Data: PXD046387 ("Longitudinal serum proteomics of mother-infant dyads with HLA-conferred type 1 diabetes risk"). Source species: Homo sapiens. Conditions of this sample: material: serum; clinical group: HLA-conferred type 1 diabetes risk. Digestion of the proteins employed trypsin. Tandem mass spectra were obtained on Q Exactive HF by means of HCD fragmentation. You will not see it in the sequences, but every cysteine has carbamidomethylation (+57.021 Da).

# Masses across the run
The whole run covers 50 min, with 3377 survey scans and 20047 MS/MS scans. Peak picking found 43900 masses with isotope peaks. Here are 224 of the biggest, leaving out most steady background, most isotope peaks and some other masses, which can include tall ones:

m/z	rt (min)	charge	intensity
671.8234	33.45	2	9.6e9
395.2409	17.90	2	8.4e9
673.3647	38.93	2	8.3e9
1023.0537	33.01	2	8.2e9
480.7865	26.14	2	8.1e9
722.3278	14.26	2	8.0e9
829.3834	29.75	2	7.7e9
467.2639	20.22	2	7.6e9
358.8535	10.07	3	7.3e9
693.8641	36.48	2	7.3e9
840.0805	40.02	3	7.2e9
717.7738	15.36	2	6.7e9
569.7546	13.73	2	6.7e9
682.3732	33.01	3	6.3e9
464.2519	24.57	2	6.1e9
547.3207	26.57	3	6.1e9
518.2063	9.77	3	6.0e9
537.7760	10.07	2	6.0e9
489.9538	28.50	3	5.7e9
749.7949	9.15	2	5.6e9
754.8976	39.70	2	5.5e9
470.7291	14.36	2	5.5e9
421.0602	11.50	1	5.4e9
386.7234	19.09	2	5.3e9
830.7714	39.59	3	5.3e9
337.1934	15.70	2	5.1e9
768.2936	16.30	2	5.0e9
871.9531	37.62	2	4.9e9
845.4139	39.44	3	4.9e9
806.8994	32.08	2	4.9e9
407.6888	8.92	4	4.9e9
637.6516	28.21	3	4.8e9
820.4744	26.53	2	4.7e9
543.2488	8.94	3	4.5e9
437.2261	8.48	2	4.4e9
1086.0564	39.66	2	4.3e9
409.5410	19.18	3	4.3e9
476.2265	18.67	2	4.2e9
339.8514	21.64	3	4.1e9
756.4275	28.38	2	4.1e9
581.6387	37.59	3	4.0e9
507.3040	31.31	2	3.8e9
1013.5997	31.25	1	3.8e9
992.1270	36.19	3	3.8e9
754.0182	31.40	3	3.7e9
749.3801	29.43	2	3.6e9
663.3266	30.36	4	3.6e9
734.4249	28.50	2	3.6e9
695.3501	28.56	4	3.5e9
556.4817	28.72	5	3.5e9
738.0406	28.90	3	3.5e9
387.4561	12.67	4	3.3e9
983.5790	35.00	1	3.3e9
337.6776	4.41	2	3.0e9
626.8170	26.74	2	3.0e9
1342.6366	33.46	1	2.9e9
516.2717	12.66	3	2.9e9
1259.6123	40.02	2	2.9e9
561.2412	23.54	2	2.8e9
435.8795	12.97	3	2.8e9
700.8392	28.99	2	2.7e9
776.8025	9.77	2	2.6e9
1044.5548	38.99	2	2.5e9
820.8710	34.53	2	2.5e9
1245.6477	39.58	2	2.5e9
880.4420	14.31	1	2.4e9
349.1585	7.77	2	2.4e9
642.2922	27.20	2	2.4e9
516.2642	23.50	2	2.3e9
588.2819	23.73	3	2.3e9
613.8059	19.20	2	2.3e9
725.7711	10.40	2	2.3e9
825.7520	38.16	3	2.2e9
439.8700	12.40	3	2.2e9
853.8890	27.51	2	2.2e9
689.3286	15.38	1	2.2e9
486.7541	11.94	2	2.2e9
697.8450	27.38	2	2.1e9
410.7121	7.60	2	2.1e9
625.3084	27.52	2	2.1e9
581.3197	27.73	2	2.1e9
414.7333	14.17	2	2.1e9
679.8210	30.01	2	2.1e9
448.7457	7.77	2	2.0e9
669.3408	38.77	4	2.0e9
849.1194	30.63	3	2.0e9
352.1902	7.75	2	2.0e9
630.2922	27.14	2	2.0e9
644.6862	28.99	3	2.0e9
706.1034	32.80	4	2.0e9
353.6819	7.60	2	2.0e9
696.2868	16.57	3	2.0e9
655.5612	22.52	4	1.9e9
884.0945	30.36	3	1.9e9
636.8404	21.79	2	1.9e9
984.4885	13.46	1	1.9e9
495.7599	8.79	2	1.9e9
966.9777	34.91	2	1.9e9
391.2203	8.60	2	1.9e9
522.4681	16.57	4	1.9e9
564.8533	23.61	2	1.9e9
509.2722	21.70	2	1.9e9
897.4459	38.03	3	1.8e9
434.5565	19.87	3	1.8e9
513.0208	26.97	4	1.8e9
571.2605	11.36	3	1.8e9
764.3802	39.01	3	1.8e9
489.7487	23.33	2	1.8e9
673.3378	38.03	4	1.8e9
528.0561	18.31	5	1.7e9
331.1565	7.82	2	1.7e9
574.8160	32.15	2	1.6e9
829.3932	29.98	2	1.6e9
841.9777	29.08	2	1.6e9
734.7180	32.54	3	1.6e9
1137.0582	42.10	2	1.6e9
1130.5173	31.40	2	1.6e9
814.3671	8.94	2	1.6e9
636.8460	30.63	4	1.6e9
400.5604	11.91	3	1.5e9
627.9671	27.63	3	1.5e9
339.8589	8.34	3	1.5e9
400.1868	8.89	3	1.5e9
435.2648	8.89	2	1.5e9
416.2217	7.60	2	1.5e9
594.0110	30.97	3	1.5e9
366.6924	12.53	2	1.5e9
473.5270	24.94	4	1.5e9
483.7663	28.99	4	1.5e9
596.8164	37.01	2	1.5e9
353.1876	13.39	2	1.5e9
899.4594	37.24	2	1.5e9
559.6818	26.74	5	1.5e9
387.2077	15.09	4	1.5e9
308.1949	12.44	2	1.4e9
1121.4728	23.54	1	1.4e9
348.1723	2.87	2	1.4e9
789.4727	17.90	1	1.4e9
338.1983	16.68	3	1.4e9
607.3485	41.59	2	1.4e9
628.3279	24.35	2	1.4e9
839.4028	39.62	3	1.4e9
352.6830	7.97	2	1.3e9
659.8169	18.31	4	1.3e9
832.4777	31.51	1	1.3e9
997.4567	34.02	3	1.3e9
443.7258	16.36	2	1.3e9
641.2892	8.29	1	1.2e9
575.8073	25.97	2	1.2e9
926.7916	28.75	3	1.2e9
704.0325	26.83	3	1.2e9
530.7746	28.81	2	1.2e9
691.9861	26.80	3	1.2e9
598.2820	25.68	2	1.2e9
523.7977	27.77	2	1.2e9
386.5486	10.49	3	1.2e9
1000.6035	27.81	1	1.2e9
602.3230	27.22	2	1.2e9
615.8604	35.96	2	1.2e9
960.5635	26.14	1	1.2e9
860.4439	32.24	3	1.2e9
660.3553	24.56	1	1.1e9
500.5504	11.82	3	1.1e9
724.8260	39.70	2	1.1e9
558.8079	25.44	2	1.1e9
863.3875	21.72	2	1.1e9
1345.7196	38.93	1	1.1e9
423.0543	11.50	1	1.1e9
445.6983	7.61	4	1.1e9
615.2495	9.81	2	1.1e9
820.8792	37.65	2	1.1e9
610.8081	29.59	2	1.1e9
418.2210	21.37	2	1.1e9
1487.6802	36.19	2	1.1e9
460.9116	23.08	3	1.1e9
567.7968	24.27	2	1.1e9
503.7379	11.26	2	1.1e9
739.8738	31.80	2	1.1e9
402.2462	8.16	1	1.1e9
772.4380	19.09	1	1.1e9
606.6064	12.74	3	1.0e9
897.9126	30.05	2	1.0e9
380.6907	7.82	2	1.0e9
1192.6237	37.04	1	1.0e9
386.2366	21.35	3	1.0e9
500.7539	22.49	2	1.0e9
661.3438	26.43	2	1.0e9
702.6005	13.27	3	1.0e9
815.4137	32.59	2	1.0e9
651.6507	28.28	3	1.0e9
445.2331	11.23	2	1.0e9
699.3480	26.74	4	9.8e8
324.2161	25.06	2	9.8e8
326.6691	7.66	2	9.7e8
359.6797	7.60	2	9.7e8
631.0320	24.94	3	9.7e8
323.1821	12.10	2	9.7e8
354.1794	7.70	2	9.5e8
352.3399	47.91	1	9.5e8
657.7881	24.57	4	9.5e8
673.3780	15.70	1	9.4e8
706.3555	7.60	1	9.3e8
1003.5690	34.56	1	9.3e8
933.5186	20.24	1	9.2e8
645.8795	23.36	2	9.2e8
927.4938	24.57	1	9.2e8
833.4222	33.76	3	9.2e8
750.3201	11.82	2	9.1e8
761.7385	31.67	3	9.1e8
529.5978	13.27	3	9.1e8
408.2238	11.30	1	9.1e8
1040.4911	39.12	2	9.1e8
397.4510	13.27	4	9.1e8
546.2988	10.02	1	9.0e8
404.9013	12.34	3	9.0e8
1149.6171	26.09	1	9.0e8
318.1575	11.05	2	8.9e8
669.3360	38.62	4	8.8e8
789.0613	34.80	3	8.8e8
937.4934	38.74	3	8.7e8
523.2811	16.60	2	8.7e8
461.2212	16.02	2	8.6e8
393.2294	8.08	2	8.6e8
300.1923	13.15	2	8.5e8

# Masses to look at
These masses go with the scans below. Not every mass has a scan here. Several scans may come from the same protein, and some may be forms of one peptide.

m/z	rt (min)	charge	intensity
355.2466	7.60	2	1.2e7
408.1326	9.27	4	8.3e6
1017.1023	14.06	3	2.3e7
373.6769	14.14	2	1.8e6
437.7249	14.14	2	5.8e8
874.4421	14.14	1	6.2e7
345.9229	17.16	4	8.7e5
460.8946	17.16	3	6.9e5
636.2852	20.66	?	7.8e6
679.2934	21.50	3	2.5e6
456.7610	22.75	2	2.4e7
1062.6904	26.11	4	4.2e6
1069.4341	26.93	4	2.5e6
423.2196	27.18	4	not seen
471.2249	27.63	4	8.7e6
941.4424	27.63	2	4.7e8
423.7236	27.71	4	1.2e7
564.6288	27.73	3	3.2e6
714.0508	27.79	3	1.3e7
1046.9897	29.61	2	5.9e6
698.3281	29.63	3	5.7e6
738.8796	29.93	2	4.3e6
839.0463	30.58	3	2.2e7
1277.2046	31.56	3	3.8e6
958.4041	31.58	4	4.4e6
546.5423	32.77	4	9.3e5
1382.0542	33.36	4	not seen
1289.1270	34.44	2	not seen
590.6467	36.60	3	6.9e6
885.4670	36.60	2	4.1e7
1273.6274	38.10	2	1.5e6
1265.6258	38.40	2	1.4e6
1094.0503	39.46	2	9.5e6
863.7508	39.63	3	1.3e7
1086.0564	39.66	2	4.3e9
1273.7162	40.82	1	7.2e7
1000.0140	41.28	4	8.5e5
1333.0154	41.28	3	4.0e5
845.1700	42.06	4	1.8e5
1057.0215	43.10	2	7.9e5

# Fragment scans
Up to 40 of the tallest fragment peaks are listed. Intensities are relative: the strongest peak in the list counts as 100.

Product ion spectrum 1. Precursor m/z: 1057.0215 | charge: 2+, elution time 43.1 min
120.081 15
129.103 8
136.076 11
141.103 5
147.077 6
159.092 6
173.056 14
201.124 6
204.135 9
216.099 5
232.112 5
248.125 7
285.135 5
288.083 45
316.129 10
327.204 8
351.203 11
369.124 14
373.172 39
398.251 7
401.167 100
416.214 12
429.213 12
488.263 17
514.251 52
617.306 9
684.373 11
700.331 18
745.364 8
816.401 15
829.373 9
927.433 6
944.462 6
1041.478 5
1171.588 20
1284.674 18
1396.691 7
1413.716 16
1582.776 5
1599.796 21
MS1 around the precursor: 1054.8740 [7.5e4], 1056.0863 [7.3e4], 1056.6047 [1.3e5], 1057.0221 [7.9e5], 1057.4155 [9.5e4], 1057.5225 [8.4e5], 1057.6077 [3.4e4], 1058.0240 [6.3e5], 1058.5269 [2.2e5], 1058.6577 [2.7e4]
Identified fragments: b3 at 401.167; b4 at 514.251; b2 at 288.083; a3 at 373.172; y13 at 1599.796; y10 at 1171.588; b5 at 700.331; y11 at 1284.674; y4 at 488.263; y12 at 1413.716; imm. F at 120.081; y7 at 816.401; b1 at 173.056; IWE internal at 429.213; y3 at 351.203; WE internal at 316.129; b6 at 829.373; y2 at 204.135; y5 at 617.306; y6 at 745.364; y1-H2O at 129.103; y12-NH3 at 1396.691; y8 at 944.462; imm. W at 159.092; y8-NH3 at 927.433; HF internal at 285.135; y9-NH3 at 1041.478; y13-NH3 at 1582.776
Suggested sequence: (carb)-EDLIWELLNQAQEHFGK (very likely, 90%)
Protein: Serotransferrin (TF, P02787)

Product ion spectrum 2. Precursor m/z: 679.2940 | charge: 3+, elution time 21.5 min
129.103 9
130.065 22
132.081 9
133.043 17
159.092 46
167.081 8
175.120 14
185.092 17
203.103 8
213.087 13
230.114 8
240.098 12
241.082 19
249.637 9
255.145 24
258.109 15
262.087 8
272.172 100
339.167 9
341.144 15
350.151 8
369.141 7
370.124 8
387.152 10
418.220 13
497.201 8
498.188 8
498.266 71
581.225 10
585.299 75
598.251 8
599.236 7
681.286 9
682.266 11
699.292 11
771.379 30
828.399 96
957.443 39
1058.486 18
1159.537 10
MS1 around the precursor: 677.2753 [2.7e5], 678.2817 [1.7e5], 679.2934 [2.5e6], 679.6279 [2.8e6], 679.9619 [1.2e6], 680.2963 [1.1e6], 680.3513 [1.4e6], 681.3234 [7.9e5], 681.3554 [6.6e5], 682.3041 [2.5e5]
Identified fragments: y2 at 272.172; y7 at 828.399; y5 at 585.299; y4 at 498.266; imm. W at 159.092; y8 at 957.443; y6 at 771.379; y2-NH3 at 255.145; b2-NH3 at 241.082; y9 at 1058.486; SP internal at 185.092; imm. C(cam) at 133.043; b2 at 258.109; y1 at 175.120; b2-H2O at 240.098; b6-H2O at 699.292; y10 at 1159.537; b3 at 387.152; y4++ at 249.637; a2 at 230.114; TC internal at 262.087; TT internal at 203.103; b3-NH3 at 370.124; b4-NH3 at 498.188; SP-H2O internal at 167.081; b5-H2O at 598.251; b4-H2O at 497.201; b3-H2O at 369.141; b5-NH3 at 599.236
Suggested sequence: QEEQTTCTTEGWSPEPR (near certain, 99%)
Protein: Coagulation factor XIII B chain (F13B, P05160)

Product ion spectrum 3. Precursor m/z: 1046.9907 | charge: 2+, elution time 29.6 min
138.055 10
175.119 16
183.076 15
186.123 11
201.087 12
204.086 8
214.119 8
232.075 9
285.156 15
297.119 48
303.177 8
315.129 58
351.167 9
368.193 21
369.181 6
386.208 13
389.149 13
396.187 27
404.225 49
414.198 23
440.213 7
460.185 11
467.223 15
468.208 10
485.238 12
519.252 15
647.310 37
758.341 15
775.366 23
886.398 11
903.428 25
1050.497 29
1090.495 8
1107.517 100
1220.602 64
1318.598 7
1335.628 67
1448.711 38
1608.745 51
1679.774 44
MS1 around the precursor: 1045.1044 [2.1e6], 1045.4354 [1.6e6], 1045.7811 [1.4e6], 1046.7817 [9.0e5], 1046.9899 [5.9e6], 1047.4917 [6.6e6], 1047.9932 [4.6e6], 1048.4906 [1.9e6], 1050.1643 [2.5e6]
Identified fragments: y10 at 1107.517; y12 at 1335.628; y11 at 1220.602; b3 at 315.129; y14 at 1608.745; y3 at 404.225; b3-H2O at 297.119; y15 at 1679.774; y13 at 1448.711; y6 at 647.310; y9 at 1050.497; b4-H2O at 396.187; y8 at 903.428; y7 at 775.366; b4 at 414.198; y1 at 175.119; b5-H2O at 467.223; y4 at 519.252; b2-H2O at 183.076; ANV internal at 285.156; CLD internal at 389.149; b5 at 485.238; b2 at 201.087; y8-NH3 at 886.398; NV-CO internal at 186.123; ACLD internal at 460.185; b5-NH3 at 468.208; AC internal at 232.075; y2 at 303.177; y10-NH3 at 1090.495; NV internal at 214.119; b12 at 1318.598
Suggested sequence: EANVACLDLGFQQGADTQR (near certain, 99%)
Protein: Complement factor I (CFI, P05156)

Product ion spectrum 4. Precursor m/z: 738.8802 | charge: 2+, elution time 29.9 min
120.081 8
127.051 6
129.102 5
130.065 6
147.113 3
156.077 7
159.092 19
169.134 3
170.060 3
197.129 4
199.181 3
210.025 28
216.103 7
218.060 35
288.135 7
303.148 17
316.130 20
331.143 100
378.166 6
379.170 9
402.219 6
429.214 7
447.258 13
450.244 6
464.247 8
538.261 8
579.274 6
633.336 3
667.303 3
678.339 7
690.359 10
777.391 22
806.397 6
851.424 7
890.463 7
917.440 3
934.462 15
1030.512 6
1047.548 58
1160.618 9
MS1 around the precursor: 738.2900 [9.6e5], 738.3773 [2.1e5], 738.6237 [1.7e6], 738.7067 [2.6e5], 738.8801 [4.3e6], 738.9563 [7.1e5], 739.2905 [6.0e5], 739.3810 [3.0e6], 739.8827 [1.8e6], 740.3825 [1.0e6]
Identified fragments: b3 at 331.143; y9 at 1047.548; b2 at 218.060; a3 at 303.148; y4 at 538.261; y7 at 851.424; y9-NH3 at 1030.512; y1-H2O at 129.102; VP internal at 197.129; y1 at 147.113; VP-CO internal at 169.134; y5 at 667.303
Suggested sequence: CGLVPVLAENYNK (near certain, 98%)
Protein: Serotransferrin (TF, P02787)
Probably co-isolated: WELLQQVDTSTR [z=2] - b2 at 316.130; b3 at 429.214; y4 at 464.247; y5 at 579.274; y6 at 678.339; y7 at 806.397; y8 at 934.462

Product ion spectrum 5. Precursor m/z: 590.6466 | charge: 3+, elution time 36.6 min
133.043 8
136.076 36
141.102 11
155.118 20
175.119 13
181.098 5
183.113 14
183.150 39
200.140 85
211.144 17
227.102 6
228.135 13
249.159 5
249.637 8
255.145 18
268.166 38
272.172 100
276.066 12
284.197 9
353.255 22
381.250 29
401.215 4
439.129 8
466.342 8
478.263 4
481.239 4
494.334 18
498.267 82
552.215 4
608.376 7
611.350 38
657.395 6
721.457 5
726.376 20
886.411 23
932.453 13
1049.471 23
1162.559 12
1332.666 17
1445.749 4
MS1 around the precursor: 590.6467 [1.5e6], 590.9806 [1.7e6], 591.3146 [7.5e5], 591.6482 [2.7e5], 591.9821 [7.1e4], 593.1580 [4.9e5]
Identified fragments: y2 at 272.172; a2 at 200.140; y4 at 498.267; IP-CO internal at 183.150; PIG internal at 268.166; y5 at 611.350; imm. Y at 136.076; IPIG internal at 381.250; y8 at 1049.471; y7 at 886.411; y6 at 726.376; PIGLL internal at 494.334; y2-NH3 at 255.145; y11 at 1332.666; IP internal at 211.144; y1 at 175.119; b2 at 228.135; y9 at 1162.559; CD internal at 276.066; IGL internal at 284.197; imm. C(cam) at 133.043; y4++ at 249.637; YCD internal at 439.129; b6 at 608.376; PE internal at 227.102; PIGLLY internal at 657.395; b7 at 721.457; y4-NH3 at 481.239; LYCD internal at 552.215; y3 at 401.215; b5-NH3 at 478.263; y12 at 1445.749
Suggested sequence: NIPIGLLYCDLPEPR (near certain, 99%)
Protein: Serotransferrin (TF, P02787)

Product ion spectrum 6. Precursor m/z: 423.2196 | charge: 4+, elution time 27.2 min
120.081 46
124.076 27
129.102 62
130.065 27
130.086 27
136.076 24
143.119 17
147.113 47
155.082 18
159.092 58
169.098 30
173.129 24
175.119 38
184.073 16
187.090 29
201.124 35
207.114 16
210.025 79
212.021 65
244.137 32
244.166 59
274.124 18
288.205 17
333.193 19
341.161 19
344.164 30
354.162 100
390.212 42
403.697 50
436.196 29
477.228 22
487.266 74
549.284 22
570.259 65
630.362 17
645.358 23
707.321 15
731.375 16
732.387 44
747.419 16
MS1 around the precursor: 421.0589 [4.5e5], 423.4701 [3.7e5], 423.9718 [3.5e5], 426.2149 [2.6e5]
Identified fragments: b6++ at 354.162; y4 at 487.266; b5 at 570.259; y1-H2O at 129.102; imm. W at 159.092; b7++ at 403.697; y1 at 147.113; imm. F at 120.081; y3 at 390.212; y4++ at 244.137; b3 at 344.164; y1-NH3 at 130.086; b8++ at 477.228; PGW internal at 341.161; y2 at 333.193; PG internal at 155.082; b6 at 707.321
Suggested sequence: M(ox)LT(-h2o)PEHVFIHPGWK (likely, 65%); alternatively M(ox)LTPE(-h2o)HVFIHPGWK (long shot, 20%)
Protein: Complement C1s subcomponent (C1S, P09871)

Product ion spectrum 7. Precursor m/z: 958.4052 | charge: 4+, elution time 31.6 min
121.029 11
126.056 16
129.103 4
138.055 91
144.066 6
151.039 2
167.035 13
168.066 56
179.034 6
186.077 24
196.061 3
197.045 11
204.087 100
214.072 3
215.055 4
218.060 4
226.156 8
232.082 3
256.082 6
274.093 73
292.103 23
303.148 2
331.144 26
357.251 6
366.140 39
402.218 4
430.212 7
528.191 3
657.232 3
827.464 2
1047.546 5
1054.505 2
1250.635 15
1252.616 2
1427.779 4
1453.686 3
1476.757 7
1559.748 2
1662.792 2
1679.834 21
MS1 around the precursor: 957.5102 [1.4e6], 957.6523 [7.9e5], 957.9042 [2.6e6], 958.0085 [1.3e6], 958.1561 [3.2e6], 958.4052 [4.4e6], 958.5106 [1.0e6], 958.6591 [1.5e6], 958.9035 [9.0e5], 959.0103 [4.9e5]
Identified fragments: oxonium HexNAc at 204.087; oxonium HexNAc fragment at 138.055; oxonium HexNAc-2H2O at 168.066; oxonium HexHexNAc at 366.140; b3 at 331.144; oxonium HexNAc-H2O at 186.077; Y1 at 1679.834; Y0 at 1476.757; b4 at 430.212; oxonium HexNAc fragment at 144.066; y9 at 1047.546; b2 at 218.060; a4 at 402.218; y1-H2O at 129.103; oxonium Hex2HexNAc at 528.191; a3 at 303.148
Suggested sequence: CGLVPVLAENYNK with an N-glycan of about 2353 Da, composition not settled, taking the precursor as the M+1 isotope peak (very likely, 90%)
Protein: Serotransferrin (TF, P02787)

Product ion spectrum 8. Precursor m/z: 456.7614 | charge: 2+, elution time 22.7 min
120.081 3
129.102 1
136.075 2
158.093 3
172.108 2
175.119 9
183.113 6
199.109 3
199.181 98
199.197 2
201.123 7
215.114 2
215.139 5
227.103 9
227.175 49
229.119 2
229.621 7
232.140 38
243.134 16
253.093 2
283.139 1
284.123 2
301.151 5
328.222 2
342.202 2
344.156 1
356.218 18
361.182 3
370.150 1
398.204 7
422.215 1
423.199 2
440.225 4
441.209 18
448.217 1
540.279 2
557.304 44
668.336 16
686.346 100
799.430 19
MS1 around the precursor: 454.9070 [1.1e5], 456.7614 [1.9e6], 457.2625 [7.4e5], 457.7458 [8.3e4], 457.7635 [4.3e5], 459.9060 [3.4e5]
Identified fragments: y6 at 686.346; a2 at 199.181; b2 at 227.175; y5 at 557.304; y2 at 232.140; y7 at 799.430; y4-NH3 at 441.209; b3 at 356.218; LE internal at 243.134; y6-H2O at 668.336; y1 at 175.119; PE internal at 227.103; EV-CO internal at 201.123; y4++ at 229.621; LE-CO internal at 215.139; y4-H2O at 440.225; y1-NH3 at 158.093; y3 at 361.182; PE-CO internal at 199.109; EV internal at 229.119; PEG internal at 284.123; y2-NH3 at 215.114; y5-NH3 at 540.279; LEV internal at 342.202; a3 at 328.222; y3-NH3 at 344.156
Suggested sequence: LLEVPEGR (near certain, 99%)
Protein: Complement C1s subcomponent (C1S, P09871) (or a close relative)

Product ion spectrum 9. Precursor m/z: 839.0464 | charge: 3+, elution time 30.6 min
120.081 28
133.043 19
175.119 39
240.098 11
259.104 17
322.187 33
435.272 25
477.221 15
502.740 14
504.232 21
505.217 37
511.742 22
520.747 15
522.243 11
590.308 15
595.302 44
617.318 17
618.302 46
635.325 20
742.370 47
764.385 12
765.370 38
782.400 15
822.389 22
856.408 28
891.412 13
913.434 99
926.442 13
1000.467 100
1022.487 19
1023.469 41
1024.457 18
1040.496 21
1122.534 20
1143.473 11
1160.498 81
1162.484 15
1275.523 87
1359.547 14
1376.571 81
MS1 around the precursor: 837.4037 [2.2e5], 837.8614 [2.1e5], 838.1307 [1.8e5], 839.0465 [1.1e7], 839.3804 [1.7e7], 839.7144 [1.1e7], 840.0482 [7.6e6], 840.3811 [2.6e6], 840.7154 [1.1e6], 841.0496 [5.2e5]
Identified fragments: y8 at 1000.467; y7 at 913.434; y10 at 1275.523; y9 at 1160.498; y11 at 1376.571; y5 at 742.370; b5-NH3 at 618.302; y4 at 595.302; b9-NH3 at 1023.469; y1 at 175.119; b6-NH3 at 765.370; b4-NH3 at 505.217; y2 at 322.187; imm. F at 120.081; y6 at 856.408; y3 at 435.272; b9-H2O++ at 511.742; b7-NH3 at 822.389; b4-H2O at 504.232; b9 at 1040.496; b10-NH3 at 1122.534; b5 at 635.325; b9-H2O at 1022.487; imm. C(cam) at 133.043; b5-H2O at 617.318; GSN internal at 259.104; b9++ at 520.747; b6 at 782.400; y11-NH3 at 1359.547; b8 at 926.442; b6-H2O at 764.385; b2-NH3 at 240.098; b4 at 522.243; y9-NH3 at 1143.473
Suggested sequence: QQQHLFGSNVTDCSGNFCLFR (near certain, 99%)
Protein: Serotransferrin (TF, P02787)

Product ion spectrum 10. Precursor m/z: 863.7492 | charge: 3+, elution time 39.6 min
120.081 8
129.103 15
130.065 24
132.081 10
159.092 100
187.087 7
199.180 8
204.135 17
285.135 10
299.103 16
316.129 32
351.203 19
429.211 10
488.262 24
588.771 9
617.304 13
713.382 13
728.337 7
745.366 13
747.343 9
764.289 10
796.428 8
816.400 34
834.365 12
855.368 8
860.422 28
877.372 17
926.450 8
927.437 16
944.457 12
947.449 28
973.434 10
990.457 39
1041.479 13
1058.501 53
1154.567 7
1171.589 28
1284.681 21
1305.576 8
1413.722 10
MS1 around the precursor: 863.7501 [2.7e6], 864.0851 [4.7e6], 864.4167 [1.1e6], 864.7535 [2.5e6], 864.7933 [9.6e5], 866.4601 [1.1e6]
Compared with scan 1, this peptide measures about 476.20 Da heavier. Shared peaks include scan 1's y4, y5, y6, y7, y8, y10, y11 and y12. Shifted by that mass: scan 1's b2 to 764.289 (b7 here), b3 to 877.372 (b8 here), b4 to 990.457 (b9 here), b6 to 1305.576 (b11 here).
Identified fragments: imm. W at 159.092; y9 at 1058.501; b9 at 990.457; y7 at 816.400; b6-H2O++ at 316.129; y10 at 1171.589; y4 at 488.262; y11 at 1284.681; y3 at 351.203; b8 at 877.372; y2 at 204.135; y8-NH3 at 927.437; y1-H2O at 129.103; y5 at 617.304; y9-NH3 at 1041.479; y6 at 745.366; y8 at 944.457; IWE internal at 429.211; b7 at 764.289; b9-NH3 at 973.434; y12 at 1413.722; HF internal at 285.135; b10++ at 588.771; b11 at 1305.576; imm. F at 120.081; y8-H2O at 926.450; y6-NH3 at 728.337; y10-NH3 at 1154.567
Suggested sequence: (carb)-SM(ox)GGKEDLIWELLNQAQEHFGK (likely, 80%)
Protein: Serotransferrin (TF, P02787), if the peptide is right

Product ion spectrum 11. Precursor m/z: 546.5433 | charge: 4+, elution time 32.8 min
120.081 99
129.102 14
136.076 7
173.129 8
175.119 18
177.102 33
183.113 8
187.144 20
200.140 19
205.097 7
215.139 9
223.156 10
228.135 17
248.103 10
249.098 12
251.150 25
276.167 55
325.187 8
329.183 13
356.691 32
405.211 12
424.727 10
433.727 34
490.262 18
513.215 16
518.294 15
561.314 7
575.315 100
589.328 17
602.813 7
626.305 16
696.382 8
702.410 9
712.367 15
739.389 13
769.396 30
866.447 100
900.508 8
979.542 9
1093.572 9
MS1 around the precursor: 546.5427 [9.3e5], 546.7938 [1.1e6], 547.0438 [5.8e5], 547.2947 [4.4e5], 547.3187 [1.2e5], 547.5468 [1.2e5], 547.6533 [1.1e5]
Identified fragments: y8 at 866.447; y5 at 575.315; imm. F at 120.081; y2 at 276.167; y8++ at 433.727; y6++ at 356.691; y7 at 769.396; HL internal at 251.150; TL-CO internal at 187.144; LN-CO internal at 200.140; y1 at 175.119; LN internal at 228.135; b5 at 626.305; b4 at 513.215; y4 at 518.294; y6 at 712.367; b6 at 739.389; TLN internal at 329.183; y3 at 405.211; b2 at 248.103; y8-H2O++ at 424.727; HL-CO internal at 223.156; y9 at 979.542; TL internal at 215.139; y10 at 1093.572; NLP internal at 325.187; b10++ at 602.813
Suggested sequence: (carb)-GFQHLLHTLNLPGHGLETR (very likely, 90%)
Protein: Kallistatin (SERPINA4, P29622)

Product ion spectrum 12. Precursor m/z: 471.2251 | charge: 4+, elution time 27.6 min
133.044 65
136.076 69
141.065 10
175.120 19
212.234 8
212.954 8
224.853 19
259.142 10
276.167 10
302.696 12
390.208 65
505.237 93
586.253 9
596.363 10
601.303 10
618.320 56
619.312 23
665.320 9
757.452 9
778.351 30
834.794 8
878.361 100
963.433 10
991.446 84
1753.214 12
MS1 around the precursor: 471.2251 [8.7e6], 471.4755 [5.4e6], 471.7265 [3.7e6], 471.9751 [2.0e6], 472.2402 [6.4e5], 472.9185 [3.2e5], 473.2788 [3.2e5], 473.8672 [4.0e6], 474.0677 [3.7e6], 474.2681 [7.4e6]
Identified fragments: b7 at 878.361; y4 at 505.237; b8 at 991.446; imm. Y at 136.076; imm. C(cam) at 133.044; y3 at 390.208; y5 at 618.320; y6 at 778.351; y1 at 175.120; y2-NH3 at 259.142; y2 at 276.167; b5 at 586.253
Suggested sequence: ADRDQYELLCLDNTR (near certain, 99%)
Protein: Serotransferrin (TF, P02787)

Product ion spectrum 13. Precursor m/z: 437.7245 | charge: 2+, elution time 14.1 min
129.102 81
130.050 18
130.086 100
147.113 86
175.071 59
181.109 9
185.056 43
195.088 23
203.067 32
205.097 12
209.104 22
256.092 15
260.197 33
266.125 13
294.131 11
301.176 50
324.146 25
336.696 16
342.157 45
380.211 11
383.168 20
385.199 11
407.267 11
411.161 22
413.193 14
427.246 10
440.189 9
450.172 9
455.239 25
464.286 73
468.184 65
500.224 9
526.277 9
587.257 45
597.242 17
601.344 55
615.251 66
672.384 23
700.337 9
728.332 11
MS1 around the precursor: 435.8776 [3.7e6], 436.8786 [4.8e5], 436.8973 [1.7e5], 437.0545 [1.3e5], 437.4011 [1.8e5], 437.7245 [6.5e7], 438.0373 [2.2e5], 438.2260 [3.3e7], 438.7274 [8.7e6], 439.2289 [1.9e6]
Identified fragments: y1-NH3 at 130.086; y1 at 147.113; y1-H2O at 129.102; y4 at 464.286; b6 at 615.251; b5 at 468.184; a2 at 175.071; y5 at 601.344; y5++ at 301.176; a6 at 587.257; HGF internal at 342.157; b2-H2O at 185.056; y2 at 260.197; b2 at 203.067; HGFL internal at 455.239; HG internal at 195.088; y6 at 672.384; AH internal at 209.104; b4 at 411.161; a4 at 383.168; b6-H2O at 597.242; y6++ at 336.696; b3-H2O at 256.092; AHGF internal at 413.193; AHG internal at 266.125; GF internal at 205.097; b7 at 728.332; y7++ at 380.211; y3 at 407.267; a7 at 700.337; AH-CO internal at 181.109; b5-H2O at 450.172; a5 at 440.189
Suggested sequence: DSAHGFLK (near certain, 99%)
Protein: Serotransferrin (TF, P02787)

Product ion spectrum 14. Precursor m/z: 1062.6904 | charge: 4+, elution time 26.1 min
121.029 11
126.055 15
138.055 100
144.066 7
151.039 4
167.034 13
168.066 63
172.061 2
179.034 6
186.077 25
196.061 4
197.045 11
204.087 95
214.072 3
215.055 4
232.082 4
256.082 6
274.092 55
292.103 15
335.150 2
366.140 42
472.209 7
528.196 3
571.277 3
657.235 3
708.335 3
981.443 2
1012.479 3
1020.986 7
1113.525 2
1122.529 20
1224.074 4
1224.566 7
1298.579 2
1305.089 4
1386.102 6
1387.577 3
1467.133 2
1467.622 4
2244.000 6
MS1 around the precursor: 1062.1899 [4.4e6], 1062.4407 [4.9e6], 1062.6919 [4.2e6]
Identified fragments: oxonium HexNAc fragment at 138.055; oxonium HexNAc at 204.087; oxonium HexNAc-2H2O at 168.066; oxonium NeuAc-H2O at 274.092; oxonium HexHexNAc at 366.140; oxonium HexNAc-H2O at 186.077; Y1++ at 1122.529; oxonium NeuAc at 292.103; y3 at 472.209; Y2++ M+1 at 1224.566; oxonium HexNAc fragment at 144.066; Y0++ at 1020.986; Y4++ at 1386.102; Y5++ M+1 at 1467.622; Y3++ at 1305.089; Y2++ at 1224.074; y4 at 571.277; oxonium HexHexNAcNeuAc at 657.235; oxonium Hex2HexNAc at 528.196; y5 at 708.335; y2 at 335.150; Y5++ at 1467.133; y10 at 1298.579; y7 at 981.443
Suggested sequence: LSDLSIN(HexNAc4Hex5NeuAc2)STECLHVHCR with an M+2 precursor (very likely, 90%)
Protein: Complement factor I (CFI, P05156)

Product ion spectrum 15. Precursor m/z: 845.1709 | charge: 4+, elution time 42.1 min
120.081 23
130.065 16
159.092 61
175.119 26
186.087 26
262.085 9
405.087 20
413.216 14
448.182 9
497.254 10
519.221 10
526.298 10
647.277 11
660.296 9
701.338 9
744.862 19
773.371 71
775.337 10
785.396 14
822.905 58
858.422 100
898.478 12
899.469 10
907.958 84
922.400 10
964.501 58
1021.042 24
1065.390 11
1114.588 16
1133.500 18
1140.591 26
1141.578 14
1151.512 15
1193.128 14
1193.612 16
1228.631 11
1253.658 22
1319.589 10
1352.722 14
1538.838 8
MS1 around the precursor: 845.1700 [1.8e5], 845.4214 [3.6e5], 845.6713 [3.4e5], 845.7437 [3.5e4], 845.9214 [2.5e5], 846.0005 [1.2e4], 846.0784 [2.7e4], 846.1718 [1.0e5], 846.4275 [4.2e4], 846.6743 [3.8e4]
Identified fragments: y15++ at 858.422; y16++ at 907.958; y13++ at 773.371; imm. W at 159.092; y17++ at 964.501; y14++ at 822.905; y1 at 175.119; b2 at 186.087; y18++ at 1021.042; imm. F at 120.081; y12++ at 744.862; b11-H2O at 1133.500; b11 at 1151.512; y21++ at 1193.128; y22++ at 1228.631; b6 at 647.277; b12-H2O at 1319.589; b5 at 519.221; b7 at 775.337; b8 at 922.400; y4 at 497.254; b4 at 448.182; y11++ at 701.338
Suggested sequence: ANFDAQQFAGTWLLVAVGSACRFLQEQGHR (near certain, 99%)
Protein: Complement component C8 gamma chain (C8G, P07360)
Probably co-isolated: M(ox)PCAEDYLSVVLNQLCVLHEK [z=3] - y3 at 413.216; y4 at 526.298; y6 at 785.396; y7 at 898.478; y9 at 1140.591; y13 at 1538.838

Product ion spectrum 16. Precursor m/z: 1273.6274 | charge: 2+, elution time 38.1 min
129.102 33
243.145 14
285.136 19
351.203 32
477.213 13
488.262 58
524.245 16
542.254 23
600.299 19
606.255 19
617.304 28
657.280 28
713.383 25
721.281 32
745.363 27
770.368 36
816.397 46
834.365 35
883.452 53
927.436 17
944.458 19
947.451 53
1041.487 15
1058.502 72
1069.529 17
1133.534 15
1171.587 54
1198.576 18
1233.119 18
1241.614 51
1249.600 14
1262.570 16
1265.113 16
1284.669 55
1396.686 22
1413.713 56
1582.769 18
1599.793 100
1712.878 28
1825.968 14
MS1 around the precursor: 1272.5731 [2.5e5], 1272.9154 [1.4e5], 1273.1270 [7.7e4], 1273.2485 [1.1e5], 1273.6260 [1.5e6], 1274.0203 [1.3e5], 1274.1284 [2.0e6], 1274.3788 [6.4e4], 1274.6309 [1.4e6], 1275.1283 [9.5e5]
Relative to scan 1, this peptide measures about 433.21 Da heavier. Recurring here: that scan's y5, y6, y7, y8, y10, y11, y12 and y13. Shifted by that mass: scan 1's b1 to 606.255 (b6 here), b2 to 721.281 (b7 here), b3 to 834.365 (b8 here), b4 to 947.451 (b9 here), b5 to 1133.534 (b10 here).
Identified fragments: y13 at 1599.793; y9 at 1058.502; y4 at 488.262; y12 at 1413.713; y11 at 1284.669; y10 at 1171.587; b9 at 947.451; b9-CH4SO at 883.452; precursor-CH4SO++ at 1241.614; y7 at 816.397; b8-CH4SO at 770.368; b8 at 834.365; y1-H2O at 129.102; y3 at 351.203; b7 at 721.281; y14 at 1712.878; y5 at 617.304; b7-CH4SO at 657.280; y6 at 745.363; b6-CH4SO at 542.254; y12-NH3 at 1396.686; b6 at 606.255; y8 at 944.458; HF internal at 285.136; b11-CH4SO at 1198.576; y13-NH3 at 1582.769; y8-NH3 at 927.436; b10-CH4SO at 1069.529; b11 at 1262.570; precursor-NH3++ at 1265.113; b10 at 1133.534; GGK internal at 243.145; y15 at 1825.968; b5 at 477.213
Suggested sequence: SM(ox)GGKEDLIWELLNQAQEHFGK (near certain, 99%)
Protein: Serotransferrin (TF, P02787)

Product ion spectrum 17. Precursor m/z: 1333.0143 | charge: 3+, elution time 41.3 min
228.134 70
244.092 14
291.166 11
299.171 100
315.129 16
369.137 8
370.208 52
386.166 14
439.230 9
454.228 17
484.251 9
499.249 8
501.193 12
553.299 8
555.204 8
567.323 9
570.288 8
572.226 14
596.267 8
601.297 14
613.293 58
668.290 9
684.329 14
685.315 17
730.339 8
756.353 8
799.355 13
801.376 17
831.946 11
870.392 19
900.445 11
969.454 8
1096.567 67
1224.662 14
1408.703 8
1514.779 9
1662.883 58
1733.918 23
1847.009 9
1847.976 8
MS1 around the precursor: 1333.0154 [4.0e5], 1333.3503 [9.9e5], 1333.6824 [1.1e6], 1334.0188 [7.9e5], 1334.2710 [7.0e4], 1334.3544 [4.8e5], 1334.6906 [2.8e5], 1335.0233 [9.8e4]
Identified fragments: b3 at 299.171; b2 at 228.134; y10 at 1096.567; y15 at 1662.883; b6 at 613.293; b4 at 370.208; y16 at 1733.918; b9 at 870.392; y7 at 801.376; y4 at 454.228; ANE internal at 315.129; y5 at 601.297; AANE internal at 386.166; b7 at 684.329; NE internal at 244.092; y11 at 1224.662; b8 at 799.355; y3 at 291.166; y15++ at 831.946; y8 at 900.445; PNNLK internal at 567.323; y17 at 1847.009; b5 at 484.251; PNNL internal at 439.230; y28++ at 1514.779; b6-NH3 at 596.267; y6 at 730.339; b10 at 969.454
Suggested sequence: (carb)-AIAANEADAVTLDAGLVYDAYLAPNNLKPVVAEFYGSK (very likely, 90%)
Protein: Serotransferrin (TF, P02787)

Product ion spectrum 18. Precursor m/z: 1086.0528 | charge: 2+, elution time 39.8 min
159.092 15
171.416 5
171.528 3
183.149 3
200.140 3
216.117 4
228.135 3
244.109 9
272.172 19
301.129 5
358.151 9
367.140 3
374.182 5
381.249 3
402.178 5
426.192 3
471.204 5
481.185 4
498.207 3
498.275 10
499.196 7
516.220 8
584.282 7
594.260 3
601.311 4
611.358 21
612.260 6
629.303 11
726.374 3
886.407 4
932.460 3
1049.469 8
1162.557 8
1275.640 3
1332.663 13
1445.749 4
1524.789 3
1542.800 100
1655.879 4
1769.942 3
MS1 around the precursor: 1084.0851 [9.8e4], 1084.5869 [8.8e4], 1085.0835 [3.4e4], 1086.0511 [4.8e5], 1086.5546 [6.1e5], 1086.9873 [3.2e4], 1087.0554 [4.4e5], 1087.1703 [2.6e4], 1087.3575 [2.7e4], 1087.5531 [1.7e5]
Compared with scan 5, this peptide measures about 401.17 Da heavier. Recurring here: scan 5's y2, y4, y5, y6, y7, y8, y9 and y11. Moved by the same mass: that scan's b2 to 629.303 (b6 here).
Identified fragments: y13 at 1542.800; y5 at 611.358; y2 at 272.172; imm. W at 159.092; y11 at 1332.663; b6 at 629.303; y4 at 498.275; GW internal at 244.109; GWN internal at 358.151; y9 at 1162.557; b5 at 516.220; y8 at 1049.469; b5-NH3 at 499.196; a4 at 374.182; WN internal at 301.129; b4 at 402.178; y7 at 886.407; a6 at 601.311; b13 at 1445.749; y14 at 1655.879; y15 at 1769.942; y10 at 1275.640; NI internal at 228.135; IPIG internal at 381.249; y13-H2O at 1524.789; NI-CO internal at 200.140; y6 at 726.374; b5-H2O at 498.207
Suggested sequence: SAGWNIPIGLLYCDLPEPR (near certain, 99%)
Protein: Serotransferrin (TF, P02787)

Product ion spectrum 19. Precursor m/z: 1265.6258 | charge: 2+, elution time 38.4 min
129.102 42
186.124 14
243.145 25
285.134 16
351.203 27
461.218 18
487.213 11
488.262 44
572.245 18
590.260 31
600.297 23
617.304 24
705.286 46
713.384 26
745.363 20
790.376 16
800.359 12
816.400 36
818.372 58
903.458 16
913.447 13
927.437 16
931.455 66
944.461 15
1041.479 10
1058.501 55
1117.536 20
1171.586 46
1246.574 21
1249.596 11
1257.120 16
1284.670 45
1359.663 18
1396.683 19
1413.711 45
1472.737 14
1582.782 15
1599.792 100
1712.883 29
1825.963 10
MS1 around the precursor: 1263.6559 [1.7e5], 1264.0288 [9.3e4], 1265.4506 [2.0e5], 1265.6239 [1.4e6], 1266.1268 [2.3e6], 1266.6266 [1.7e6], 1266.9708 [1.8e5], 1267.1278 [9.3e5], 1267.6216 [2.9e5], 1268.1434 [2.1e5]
Relative to scan 16, the neutral mass is about 16.00 Da lighter. Shared peaks include that scan's y8, y9, y10, y11, y12, y13, y14 and y15. Moved by the same mass: scan 16's b5 to 461.218, b6 to 590.260, b7 to 705.286, b8 to 818.372, b9 to 931.455.
Identified fragments: y13 at 1599.792; b9 at 931.455; b8 at 818.372; y9 at 1058.501; y10 at 1171.586; b7 at 705.286; y11 at 1284.670; y12 at 1413.711; y4 at 488.262; y1-H2O at 129.102; y7 at 816.400; b6 at 590.260; y14 at 1712.883; y3 at 351.203; GGK internal at 243.145; y5 at 617.304; b11 at 1246.574; b10 at 1117.536; y6 at 745.363; y12-NH3 at 1396.683; b5 at 461.218; b6-H2O at 572.245; b12 at 1359.663; y8-NH3 at 927.437; a8 at 790.376; precursor-NH3++ at 1257.120; HF internal at 285.134; a9 at 903.458; y8 at 944.461; y2-H2O at 186.124; b13 at 1472.737; b9-H2O at 913.447; b8-H2O at 800.359; y15 at 1825.963; y9-NH3 at 1041.479
Suggested sequence: SMGGKEDLIWELLNQAQEHFGK (near certain, 99%)
Protein: Serotransferrin (TF, P02787)

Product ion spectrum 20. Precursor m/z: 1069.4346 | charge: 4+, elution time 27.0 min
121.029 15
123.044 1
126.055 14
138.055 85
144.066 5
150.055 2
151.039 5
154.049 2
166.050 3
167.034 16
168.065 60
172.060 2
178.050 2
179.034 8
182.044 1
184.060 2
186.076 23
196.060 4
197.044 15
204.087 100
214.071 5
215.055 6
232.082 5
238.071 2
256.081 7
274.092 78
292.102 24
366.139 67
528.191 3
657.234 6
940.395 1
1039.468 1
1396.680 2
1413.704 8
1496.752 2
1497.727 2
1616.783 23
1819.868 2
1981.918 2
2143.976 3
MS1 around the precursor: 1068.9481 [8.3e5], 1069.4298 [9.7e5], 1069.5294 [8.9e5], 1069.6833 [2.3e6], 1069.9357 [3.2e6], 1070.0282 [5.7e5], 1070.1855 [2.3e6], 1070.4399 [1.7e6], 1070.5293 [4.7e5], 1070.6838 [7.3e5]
Identified fragments: -
Suggested sequence: none found

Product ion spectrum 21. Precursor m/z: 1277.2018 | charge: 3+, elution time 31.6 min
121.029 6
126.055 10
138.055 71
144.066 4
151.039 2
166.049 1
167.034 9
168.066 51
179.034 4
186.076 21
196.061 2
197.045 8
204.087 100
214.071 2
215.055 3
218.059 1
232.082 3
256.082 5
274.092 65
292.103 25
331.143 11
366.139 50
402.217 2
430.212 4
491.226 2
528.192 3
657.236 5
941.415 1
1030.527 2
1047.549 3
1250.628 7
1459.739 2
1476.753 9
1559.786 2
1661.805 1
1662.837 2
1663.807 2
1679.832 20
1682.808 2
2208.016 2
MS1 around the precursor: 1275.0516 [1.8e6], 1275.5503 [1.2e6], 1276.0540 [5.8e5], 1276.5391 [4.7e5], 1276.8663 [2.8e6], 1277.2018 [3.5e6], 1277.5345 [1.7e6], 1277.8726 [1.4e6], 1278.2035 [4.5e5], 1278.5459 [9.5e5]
Identified fragments: oxonium HexNAc at 204.087; oxonium HexNAc fragment at 138.055; oxonium NeuAc-H2O at 274.092; oxonium HexNAc-2H2O at 168.066; oxonium HexHexNAc at 366.139; oxonium NeuAc at 292.103; oxonium HexNAc-H2O at 186.076; Y1 at 1679.832; b3 at 331.143; Y0 at 1476.753; oxonium HexHexNAcNeuAc at 657.236; oxonium HexNAc fragment at 144.066; b4 at 430.212; oxonium Hex2HexNAc at 528.192; y9 at 1047.549; a4 at 402.217; y9-NH3 at 1030.527; b2 at 218.059
Suggested sequence: CGLVPVLAENYN(HexNAc4Hex5Fuc1NeuAc2)K with an M+2 precursor (very likely, 90%)
Protein: Serotransferrin (TF, P02787)

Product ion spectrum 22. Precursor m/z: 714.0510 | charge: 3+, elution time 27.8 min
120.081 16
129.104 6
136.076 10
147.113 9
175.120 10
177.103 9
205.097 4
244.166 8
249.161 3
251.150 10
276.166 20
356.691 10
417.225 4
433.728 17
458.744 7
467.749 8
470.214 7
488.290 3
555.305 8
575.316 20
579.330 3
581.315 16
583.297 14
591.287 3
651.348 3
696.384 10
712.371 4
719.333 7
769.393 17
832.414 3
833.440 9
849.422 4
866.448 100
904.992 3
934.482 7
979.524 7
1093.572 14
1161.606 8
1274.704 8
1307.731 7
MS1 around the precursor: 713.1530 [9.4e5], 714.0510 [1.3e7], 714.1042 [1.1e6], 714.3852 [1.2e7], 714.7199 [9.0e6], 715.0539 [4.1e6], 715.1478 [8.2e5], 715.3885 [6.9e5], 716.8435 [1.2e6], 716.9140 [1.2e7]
Relative to scan 11, the neutral mass is about 43.01 Da lighter. Shared peaks include scan 11's y5, y6, y6++, y7, y8, y8++, y9 and y10. Shifted by that mass, divided by the ion's charge: that scan's b2 to 205.097, b4 to 470.214, b5 to 583.297, b6 to 696.384, b10++ to 581.315.
Identified fragments: y8 at 866.448; y5 at 575.316; y2 at 276.166; y8++ at 433.728; y7 at 769.393; imm. F at 120.081; b10++ at 581.315; b5 at 583.297; y10 at 1093.572; HL internal at 251.150; y1 at 175.120; b6 at 696.384; y6++ at 356.691; a2 at 177.103; b7 at 833.440; b10 at 1161.606; b11 at 1274.704; b8++ at 467.749; a5 at 555.305; b8-H2O++ at 458.744; y9 at 979.524; b4 at 470.214; b8 at 934.482; b2 at 205.097; y6 at 712.371; b7++ at 417.225; y8-NH3 at 849.422; PGHGLE internal at 591.287
Suggested sequence: GFQHLLHTLNLPGHGLETR (near certain, 99%)
Protein: Kallistatin (SERPINA4, P29622)

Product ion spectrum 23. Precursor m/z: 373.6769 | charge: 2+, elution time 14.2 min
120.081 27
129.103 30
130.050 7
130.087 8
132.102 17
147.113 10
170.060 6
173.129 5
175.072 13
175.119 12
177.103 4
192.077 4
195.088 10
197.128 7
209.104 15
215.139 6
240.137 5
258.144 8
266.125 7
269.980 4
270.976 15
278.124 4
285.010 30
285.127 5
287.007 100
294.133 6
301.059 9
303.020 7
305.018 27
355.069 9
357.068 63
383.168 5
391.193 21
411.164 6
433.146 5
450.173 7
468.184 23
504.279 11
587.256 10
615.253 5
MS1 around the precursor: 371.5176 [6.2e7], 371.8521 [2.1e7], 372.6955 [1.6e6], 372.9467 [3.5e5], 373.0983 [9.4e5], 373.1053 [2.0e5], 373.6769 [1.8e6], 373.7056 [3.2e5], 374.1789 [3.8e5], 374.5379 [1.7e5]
Identified fragments: imm. F at 120.081; b5 at 468.184; y1 at 132.102; a2 at 175.072; a6 at 587.256; b5-H2O at 450.173; b4 at 411.164; b6 at 615.253; a4 at 383.168
Suggested sequence: DSAHGFL (long shot, 35%)
Protein: Serotransferrin (TF, P02787), if the peptide is right

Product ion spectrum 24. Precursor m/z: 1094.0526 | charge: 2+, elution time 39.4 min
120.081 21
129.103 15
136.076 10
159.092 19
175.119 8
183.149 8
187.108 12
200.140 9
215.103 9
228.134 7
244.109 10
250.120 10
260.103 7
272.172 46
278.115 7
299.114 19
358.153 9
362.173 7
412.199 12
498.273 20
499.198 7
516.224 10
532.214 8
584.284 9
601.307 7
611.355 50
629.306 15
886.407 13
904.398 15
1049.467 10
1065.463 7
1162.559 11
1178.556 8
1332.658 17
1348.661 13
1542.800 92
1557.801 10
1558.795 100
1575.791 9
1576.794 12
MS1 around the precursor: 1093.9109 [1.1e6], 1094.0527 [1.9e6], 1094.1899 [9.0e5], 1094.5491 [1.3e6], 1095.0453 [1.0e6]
Against scan 18, the neutral mass is about 16.00 Da heavier. Shared peaks include scan 18's b6, y2, y4, y5, y7, y8, y9 and y11. Shifted by that mass: scan 18's y13 to 1558.795.
Identified fragments: y13 at 1558.795; y5 at 611.355; y2 at 272.172; y4 at 498.273; imm. W at 159.092; y11 at 1332.658; b6 at 629.306; y7 at 886.407; y9 at 1162.559; GW internal at 244.109; imm. Y at 136.076; b5 at 516.224; y8 at 1049.467; GWN internal at 358.153; NI-CO internal at 200.140; y1 at 175.119; a6 at 601.307; NI internal at 228.134; b5-NH3 at 499.198
Suggested sequence: SAGWNIP(ox)IGLLYCDLPEPR (likely, 65%)
Protein: Serotransferrin (TF, P02787), if the peptide is right

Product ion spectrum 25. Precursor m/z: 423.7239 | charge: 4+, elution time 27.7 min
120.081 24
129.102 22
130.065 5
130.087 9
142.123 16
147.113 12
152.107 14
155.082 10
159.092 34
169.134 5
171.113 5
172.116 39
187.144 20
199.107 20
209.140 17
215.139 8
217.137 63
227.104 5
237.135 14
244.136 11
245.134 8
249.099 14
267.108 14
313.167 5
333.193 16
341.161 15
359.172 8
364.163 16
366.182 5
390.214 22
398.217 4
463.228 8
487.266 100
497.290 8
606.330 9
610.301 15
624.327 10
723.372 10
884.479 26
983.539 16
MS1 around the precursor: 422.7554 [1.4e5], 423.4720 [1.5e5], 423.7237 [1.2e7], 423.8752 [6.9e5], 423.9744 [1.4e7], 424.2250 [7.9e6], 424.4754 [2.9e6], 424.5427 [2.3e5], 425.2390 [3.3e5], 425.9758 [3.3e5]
Identified fragments: y4 at 487.266; a2 at 217.137; imm. W at 159.092; y7 at 884.479; imm. F at 120.081; y3 at 390.214; y1-H2O at 129.102; TP internal at 199.107; LT-CO internal at 187.144; HV-CO internal at 209.140; PEH internal at 364.163; y8 at 983.539; y2 at 333.193; PGW internal at 341.161; PEHVF internal at 610.301; HV internal at 237.135; EH internal at 267.108; EH-H2O internal at 249.099; y1 at 147.113; y4++ at 244.136; PG internal at 155.082; y5 at 624.327; y1-NH3 at 130.087; PEHV internal at 463.228; LT internal at 215.139; b2 at 245.134; HVFI internal at 497.290; PE internal at 227.104; TP-CO internal at 171.113; FIH internal at 398.217
Suggested sequence: MLTPEHVFIHPGWK (near certain, 99%)
Protein: Complement C1s subcomponent (C1S, P09871)

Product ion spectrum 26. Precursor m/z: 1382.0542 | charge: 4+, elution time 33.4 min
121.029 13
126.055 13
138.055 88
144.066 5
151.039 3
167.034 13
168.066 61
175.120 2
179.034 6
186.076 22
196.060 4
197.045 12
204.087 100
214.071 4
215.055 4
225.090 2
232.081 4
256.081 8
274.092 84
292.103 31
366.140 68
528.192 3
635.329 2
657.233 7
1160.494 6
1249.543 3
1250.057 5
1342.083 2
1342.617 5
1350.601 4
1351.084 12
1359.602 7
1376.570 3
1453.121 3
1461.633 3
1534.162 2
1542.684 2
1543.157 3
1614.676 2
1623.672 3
Identified fragments: oxonium HexNAc at 204.087; oxonium HexNAc fragment at 138.055; oxonium HexHexNAc at 366.140; oxonium HexNAc-2H2O at 168.066; oxonium HexNAc-H2O at 186.076; Y1++ at 1359.602; y9 at 1160.494; oxonium HexNAc fragment at 144.066; y11 at 1376.570; oxonium Hex2HexNAc at 528.192; Y2+Fuc++ at 1534.162; b5 at 635.329; y1 at 175.120
Suggested sequence: QQQHLFGSNVTDCSGNFCLFR carrying about 3010 Da of N-glycan of unsettled composition (very likely, 90%)
Protein: Serotransferrin (TF, P02787)

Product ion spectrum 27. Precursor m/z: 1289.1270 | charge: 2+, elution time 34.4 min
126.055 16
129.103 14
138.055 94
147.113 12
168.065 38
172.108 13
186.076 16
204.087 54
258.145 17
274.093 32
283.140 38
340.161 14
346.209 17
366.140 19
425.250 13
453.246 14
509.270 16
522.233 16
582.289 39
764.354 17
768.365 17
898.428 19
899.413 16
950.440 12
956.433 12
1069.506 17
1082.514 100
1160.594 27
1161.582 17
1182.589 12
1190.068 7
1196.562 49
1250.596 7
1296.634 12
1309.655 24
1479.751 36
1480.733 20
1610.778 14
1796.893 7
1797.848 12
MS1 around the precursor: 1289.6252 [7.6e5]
Identified fragments: y11 at 1082.514; y12 at 1196.562; PGQGLE internal at 582.289; PGQ internal at 283.140; y15 at 1479.751; y13 at 1309.655; y9 at 898.428; b8-NH3 at 764.354; y3 at 346.209; y2-NH3 at 258.145; b6-NH3 at 522.233; y4 at 509.270; y1-H2O at 129.103; y16 at 1610.778; PGQG internal at 340.161; PGQGL internal at 453.246; a2 at 172.108; y1 at 147.113; b9-NH3 at 950.440; y17 at 1796.893; b12-H2O at 1250.596
Suggested sequence: QAPGQGLEWMGIINPSGGSTSYAQK (very likely, 90%)
Protein: Immunoglobulin heavy variable 1-46 (IGHV1-46, P01743)

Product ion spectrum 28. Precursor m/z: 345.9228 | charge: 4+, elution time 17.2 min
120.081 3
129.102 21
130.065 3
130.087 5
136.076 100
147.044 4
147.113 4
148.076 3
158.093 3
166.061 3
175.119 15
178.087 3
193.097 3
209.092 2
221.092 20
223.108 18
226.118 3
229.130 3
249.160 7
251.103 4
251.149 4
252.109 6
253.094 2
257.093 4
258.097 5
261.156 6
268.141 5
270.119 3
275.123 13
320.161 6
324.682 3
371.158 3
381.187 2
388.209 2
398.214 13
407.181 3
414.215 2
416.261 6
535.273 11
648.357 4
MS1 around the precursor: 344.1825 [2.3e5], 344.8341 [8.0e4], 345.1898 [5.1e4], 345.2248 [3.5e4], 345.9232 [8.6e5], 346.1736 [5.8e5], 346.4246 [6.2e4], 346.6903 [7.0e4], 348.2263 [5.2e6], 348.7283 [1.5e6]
Identified fragments: imm. Y at 136.076; y1-H2O at 129.102; b2 at 221.092; YS-CO internal at 223.108; y3 at 398.214; HH internal at 275.123; y4 at 535.273; HN internal at 252.109; b3 at 320.161; y2 at 261.156; y1-NH3 at 130.087; y4++ at 268.141; IH internal at 251.149; YS internal at 251.103; y5 at 648.357; y1 at 147.113; a2 at 193.097; y5++ at 324.682; IHH internal at 388.209; y3-NH3 at 381.187; YIH internal at 414.215
Suggested sequence: YGVYSYIHHNK (near certain, 99%)
Protein: Mannan-binding lectin serine protease 1 (MASP1, P48740)

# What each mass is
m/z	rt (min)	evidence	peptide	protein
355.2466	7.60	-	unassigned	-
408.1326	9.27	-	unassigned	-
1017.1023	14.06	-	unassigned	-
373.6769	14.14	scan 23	DSAHGFL (only a guess)	TF, if the peptide is right
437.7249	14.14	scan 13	DSAHGFLK	TF
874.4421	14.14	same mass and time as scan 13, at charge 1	DSAHGFLK	TF
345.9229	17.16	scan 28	YGVYSYIHHNK	MASP1
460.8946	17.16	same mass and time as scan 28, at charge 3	YGVYSYIHHNK	MASP1
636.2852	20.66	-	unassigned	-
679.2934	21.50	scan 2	QEEQTTCTTEGWSPEPR	F13B
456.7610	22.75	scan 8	LLEVPEGR	C1S (or a close relative)
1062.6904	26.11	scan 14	LSDLSIN(HexNAc4Hex5NeuAc2)STECLHVHCR with an M+2 precursor	CFI
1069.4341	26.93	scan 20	unassigned	-
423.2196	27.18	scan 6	M(ox)LT(-h2o)PEHVFIHPGWK (site uncertain)	C1S
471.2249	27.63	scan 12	ADRDQYELLCLDNTR	TF
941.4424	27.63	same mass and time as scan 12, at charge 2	ADRDQYELLCLDNTR	TF
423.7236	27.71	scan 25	MLTPEHVFIHPGWK	C1S
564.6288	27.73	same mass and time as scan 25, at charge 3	MLTPEHVFIHPGWK	C1S
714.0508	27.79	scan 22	GFQHLLHTLNLPGHGLETR	SERPINA4
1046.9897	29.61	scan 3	EANVACLDLGFQQGADTQR	CFI
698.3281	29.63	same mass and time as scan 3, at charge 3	EANVACLDLGFQQGADTQR	CFI
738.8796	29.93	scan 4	CGLVPVLAENYNK	TF
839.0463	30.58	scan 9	QQQHLFGSNVTDCSGNFCLFR	TF
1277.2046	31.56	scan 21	CGLVPVLAENYN(HexNAc4Hex5Fuc1NeuAc2)K with an M+2 precursor	TF
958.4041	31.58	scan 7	CGLVPVLAENYNK, glycosylated (about 2353 Da of glycan, composition uncertain), taking the precursor as the M+1 isotope peak	TF
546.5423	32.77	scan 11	(carb)-GFQHLLHTLNLPGHGLETR	SERPINA4
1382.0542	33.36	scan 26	QQQHLFGSNVTDCSGNFCLFR plus an N-glycan near 3010 Da; its composition is open	TF
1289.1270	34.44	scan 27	QAPGQGLEWMGIINPSGGSTSYAQK	IGHV1-46
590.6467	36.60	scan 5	NIPIGLLYCDLPEPR	TF
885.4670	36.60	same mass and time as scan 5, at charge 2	NIPIGLLYCDLPEPR	TF
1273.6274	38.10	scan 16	SM(ox)GGKEDLIWELLNQAQEHFGK	TF
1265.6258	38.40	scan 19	SMGGKEDLIWELLNQAQEHFGK	TF
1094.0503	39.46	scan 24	SAGWNIP(ox)IGLLYCDLPEPR (uncertain)	TF, if the peptide is right
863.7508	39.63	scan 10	(carb)-SM(ox)GGKEDLIWELLNQAQEHFGK (uncertain)	TF, if the peptide is right
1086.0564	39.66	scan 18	SAGWNIPIGLLYCDLPEPR	TF
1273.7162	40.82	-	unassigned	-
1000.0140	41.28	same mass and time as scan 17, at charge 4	(carb)-AIAANEADAVTLDAGLVYDAYLAPNNLKPVVAEFYGSK	TF
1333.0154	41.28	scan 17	(carb)-AIAANEADAVTLDAGLVYDAYLAPNNLKPVVAEFYGSK	TF
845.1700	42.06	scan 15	ANFDAQQFAGTWLLVAVGSACRFLQEQGHR	C8G
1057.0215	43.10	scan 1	(carb)-EDLIWELLNQAQEHFGK	TF

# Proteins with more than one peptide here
- Scans 1, 4, 5, 7, 9, 12, 13, 16, 17, 18, 19, 21 and 26: 9 peptides of Serotransferrin (TF, P02787). These scans cover residues 70-107, 144-162, 237-251, 274-295, 316-323, 421-433 and 622-642 of its 698 residues. Scans 10, 23 and 24 may belong here too.
- Scans 3 and 14: 2 peptides of Complement factor I (CFI, P05156). These scans cover residues 149-167 and 171-187 of its 583 residues.
- Scans 6, 8 and 25: 2 peptides of Complement C1s subcomponent (C1S, P09871). These scans cover residues 502-523 of its 688 residues. 1 of the peptides could also come from a close relative.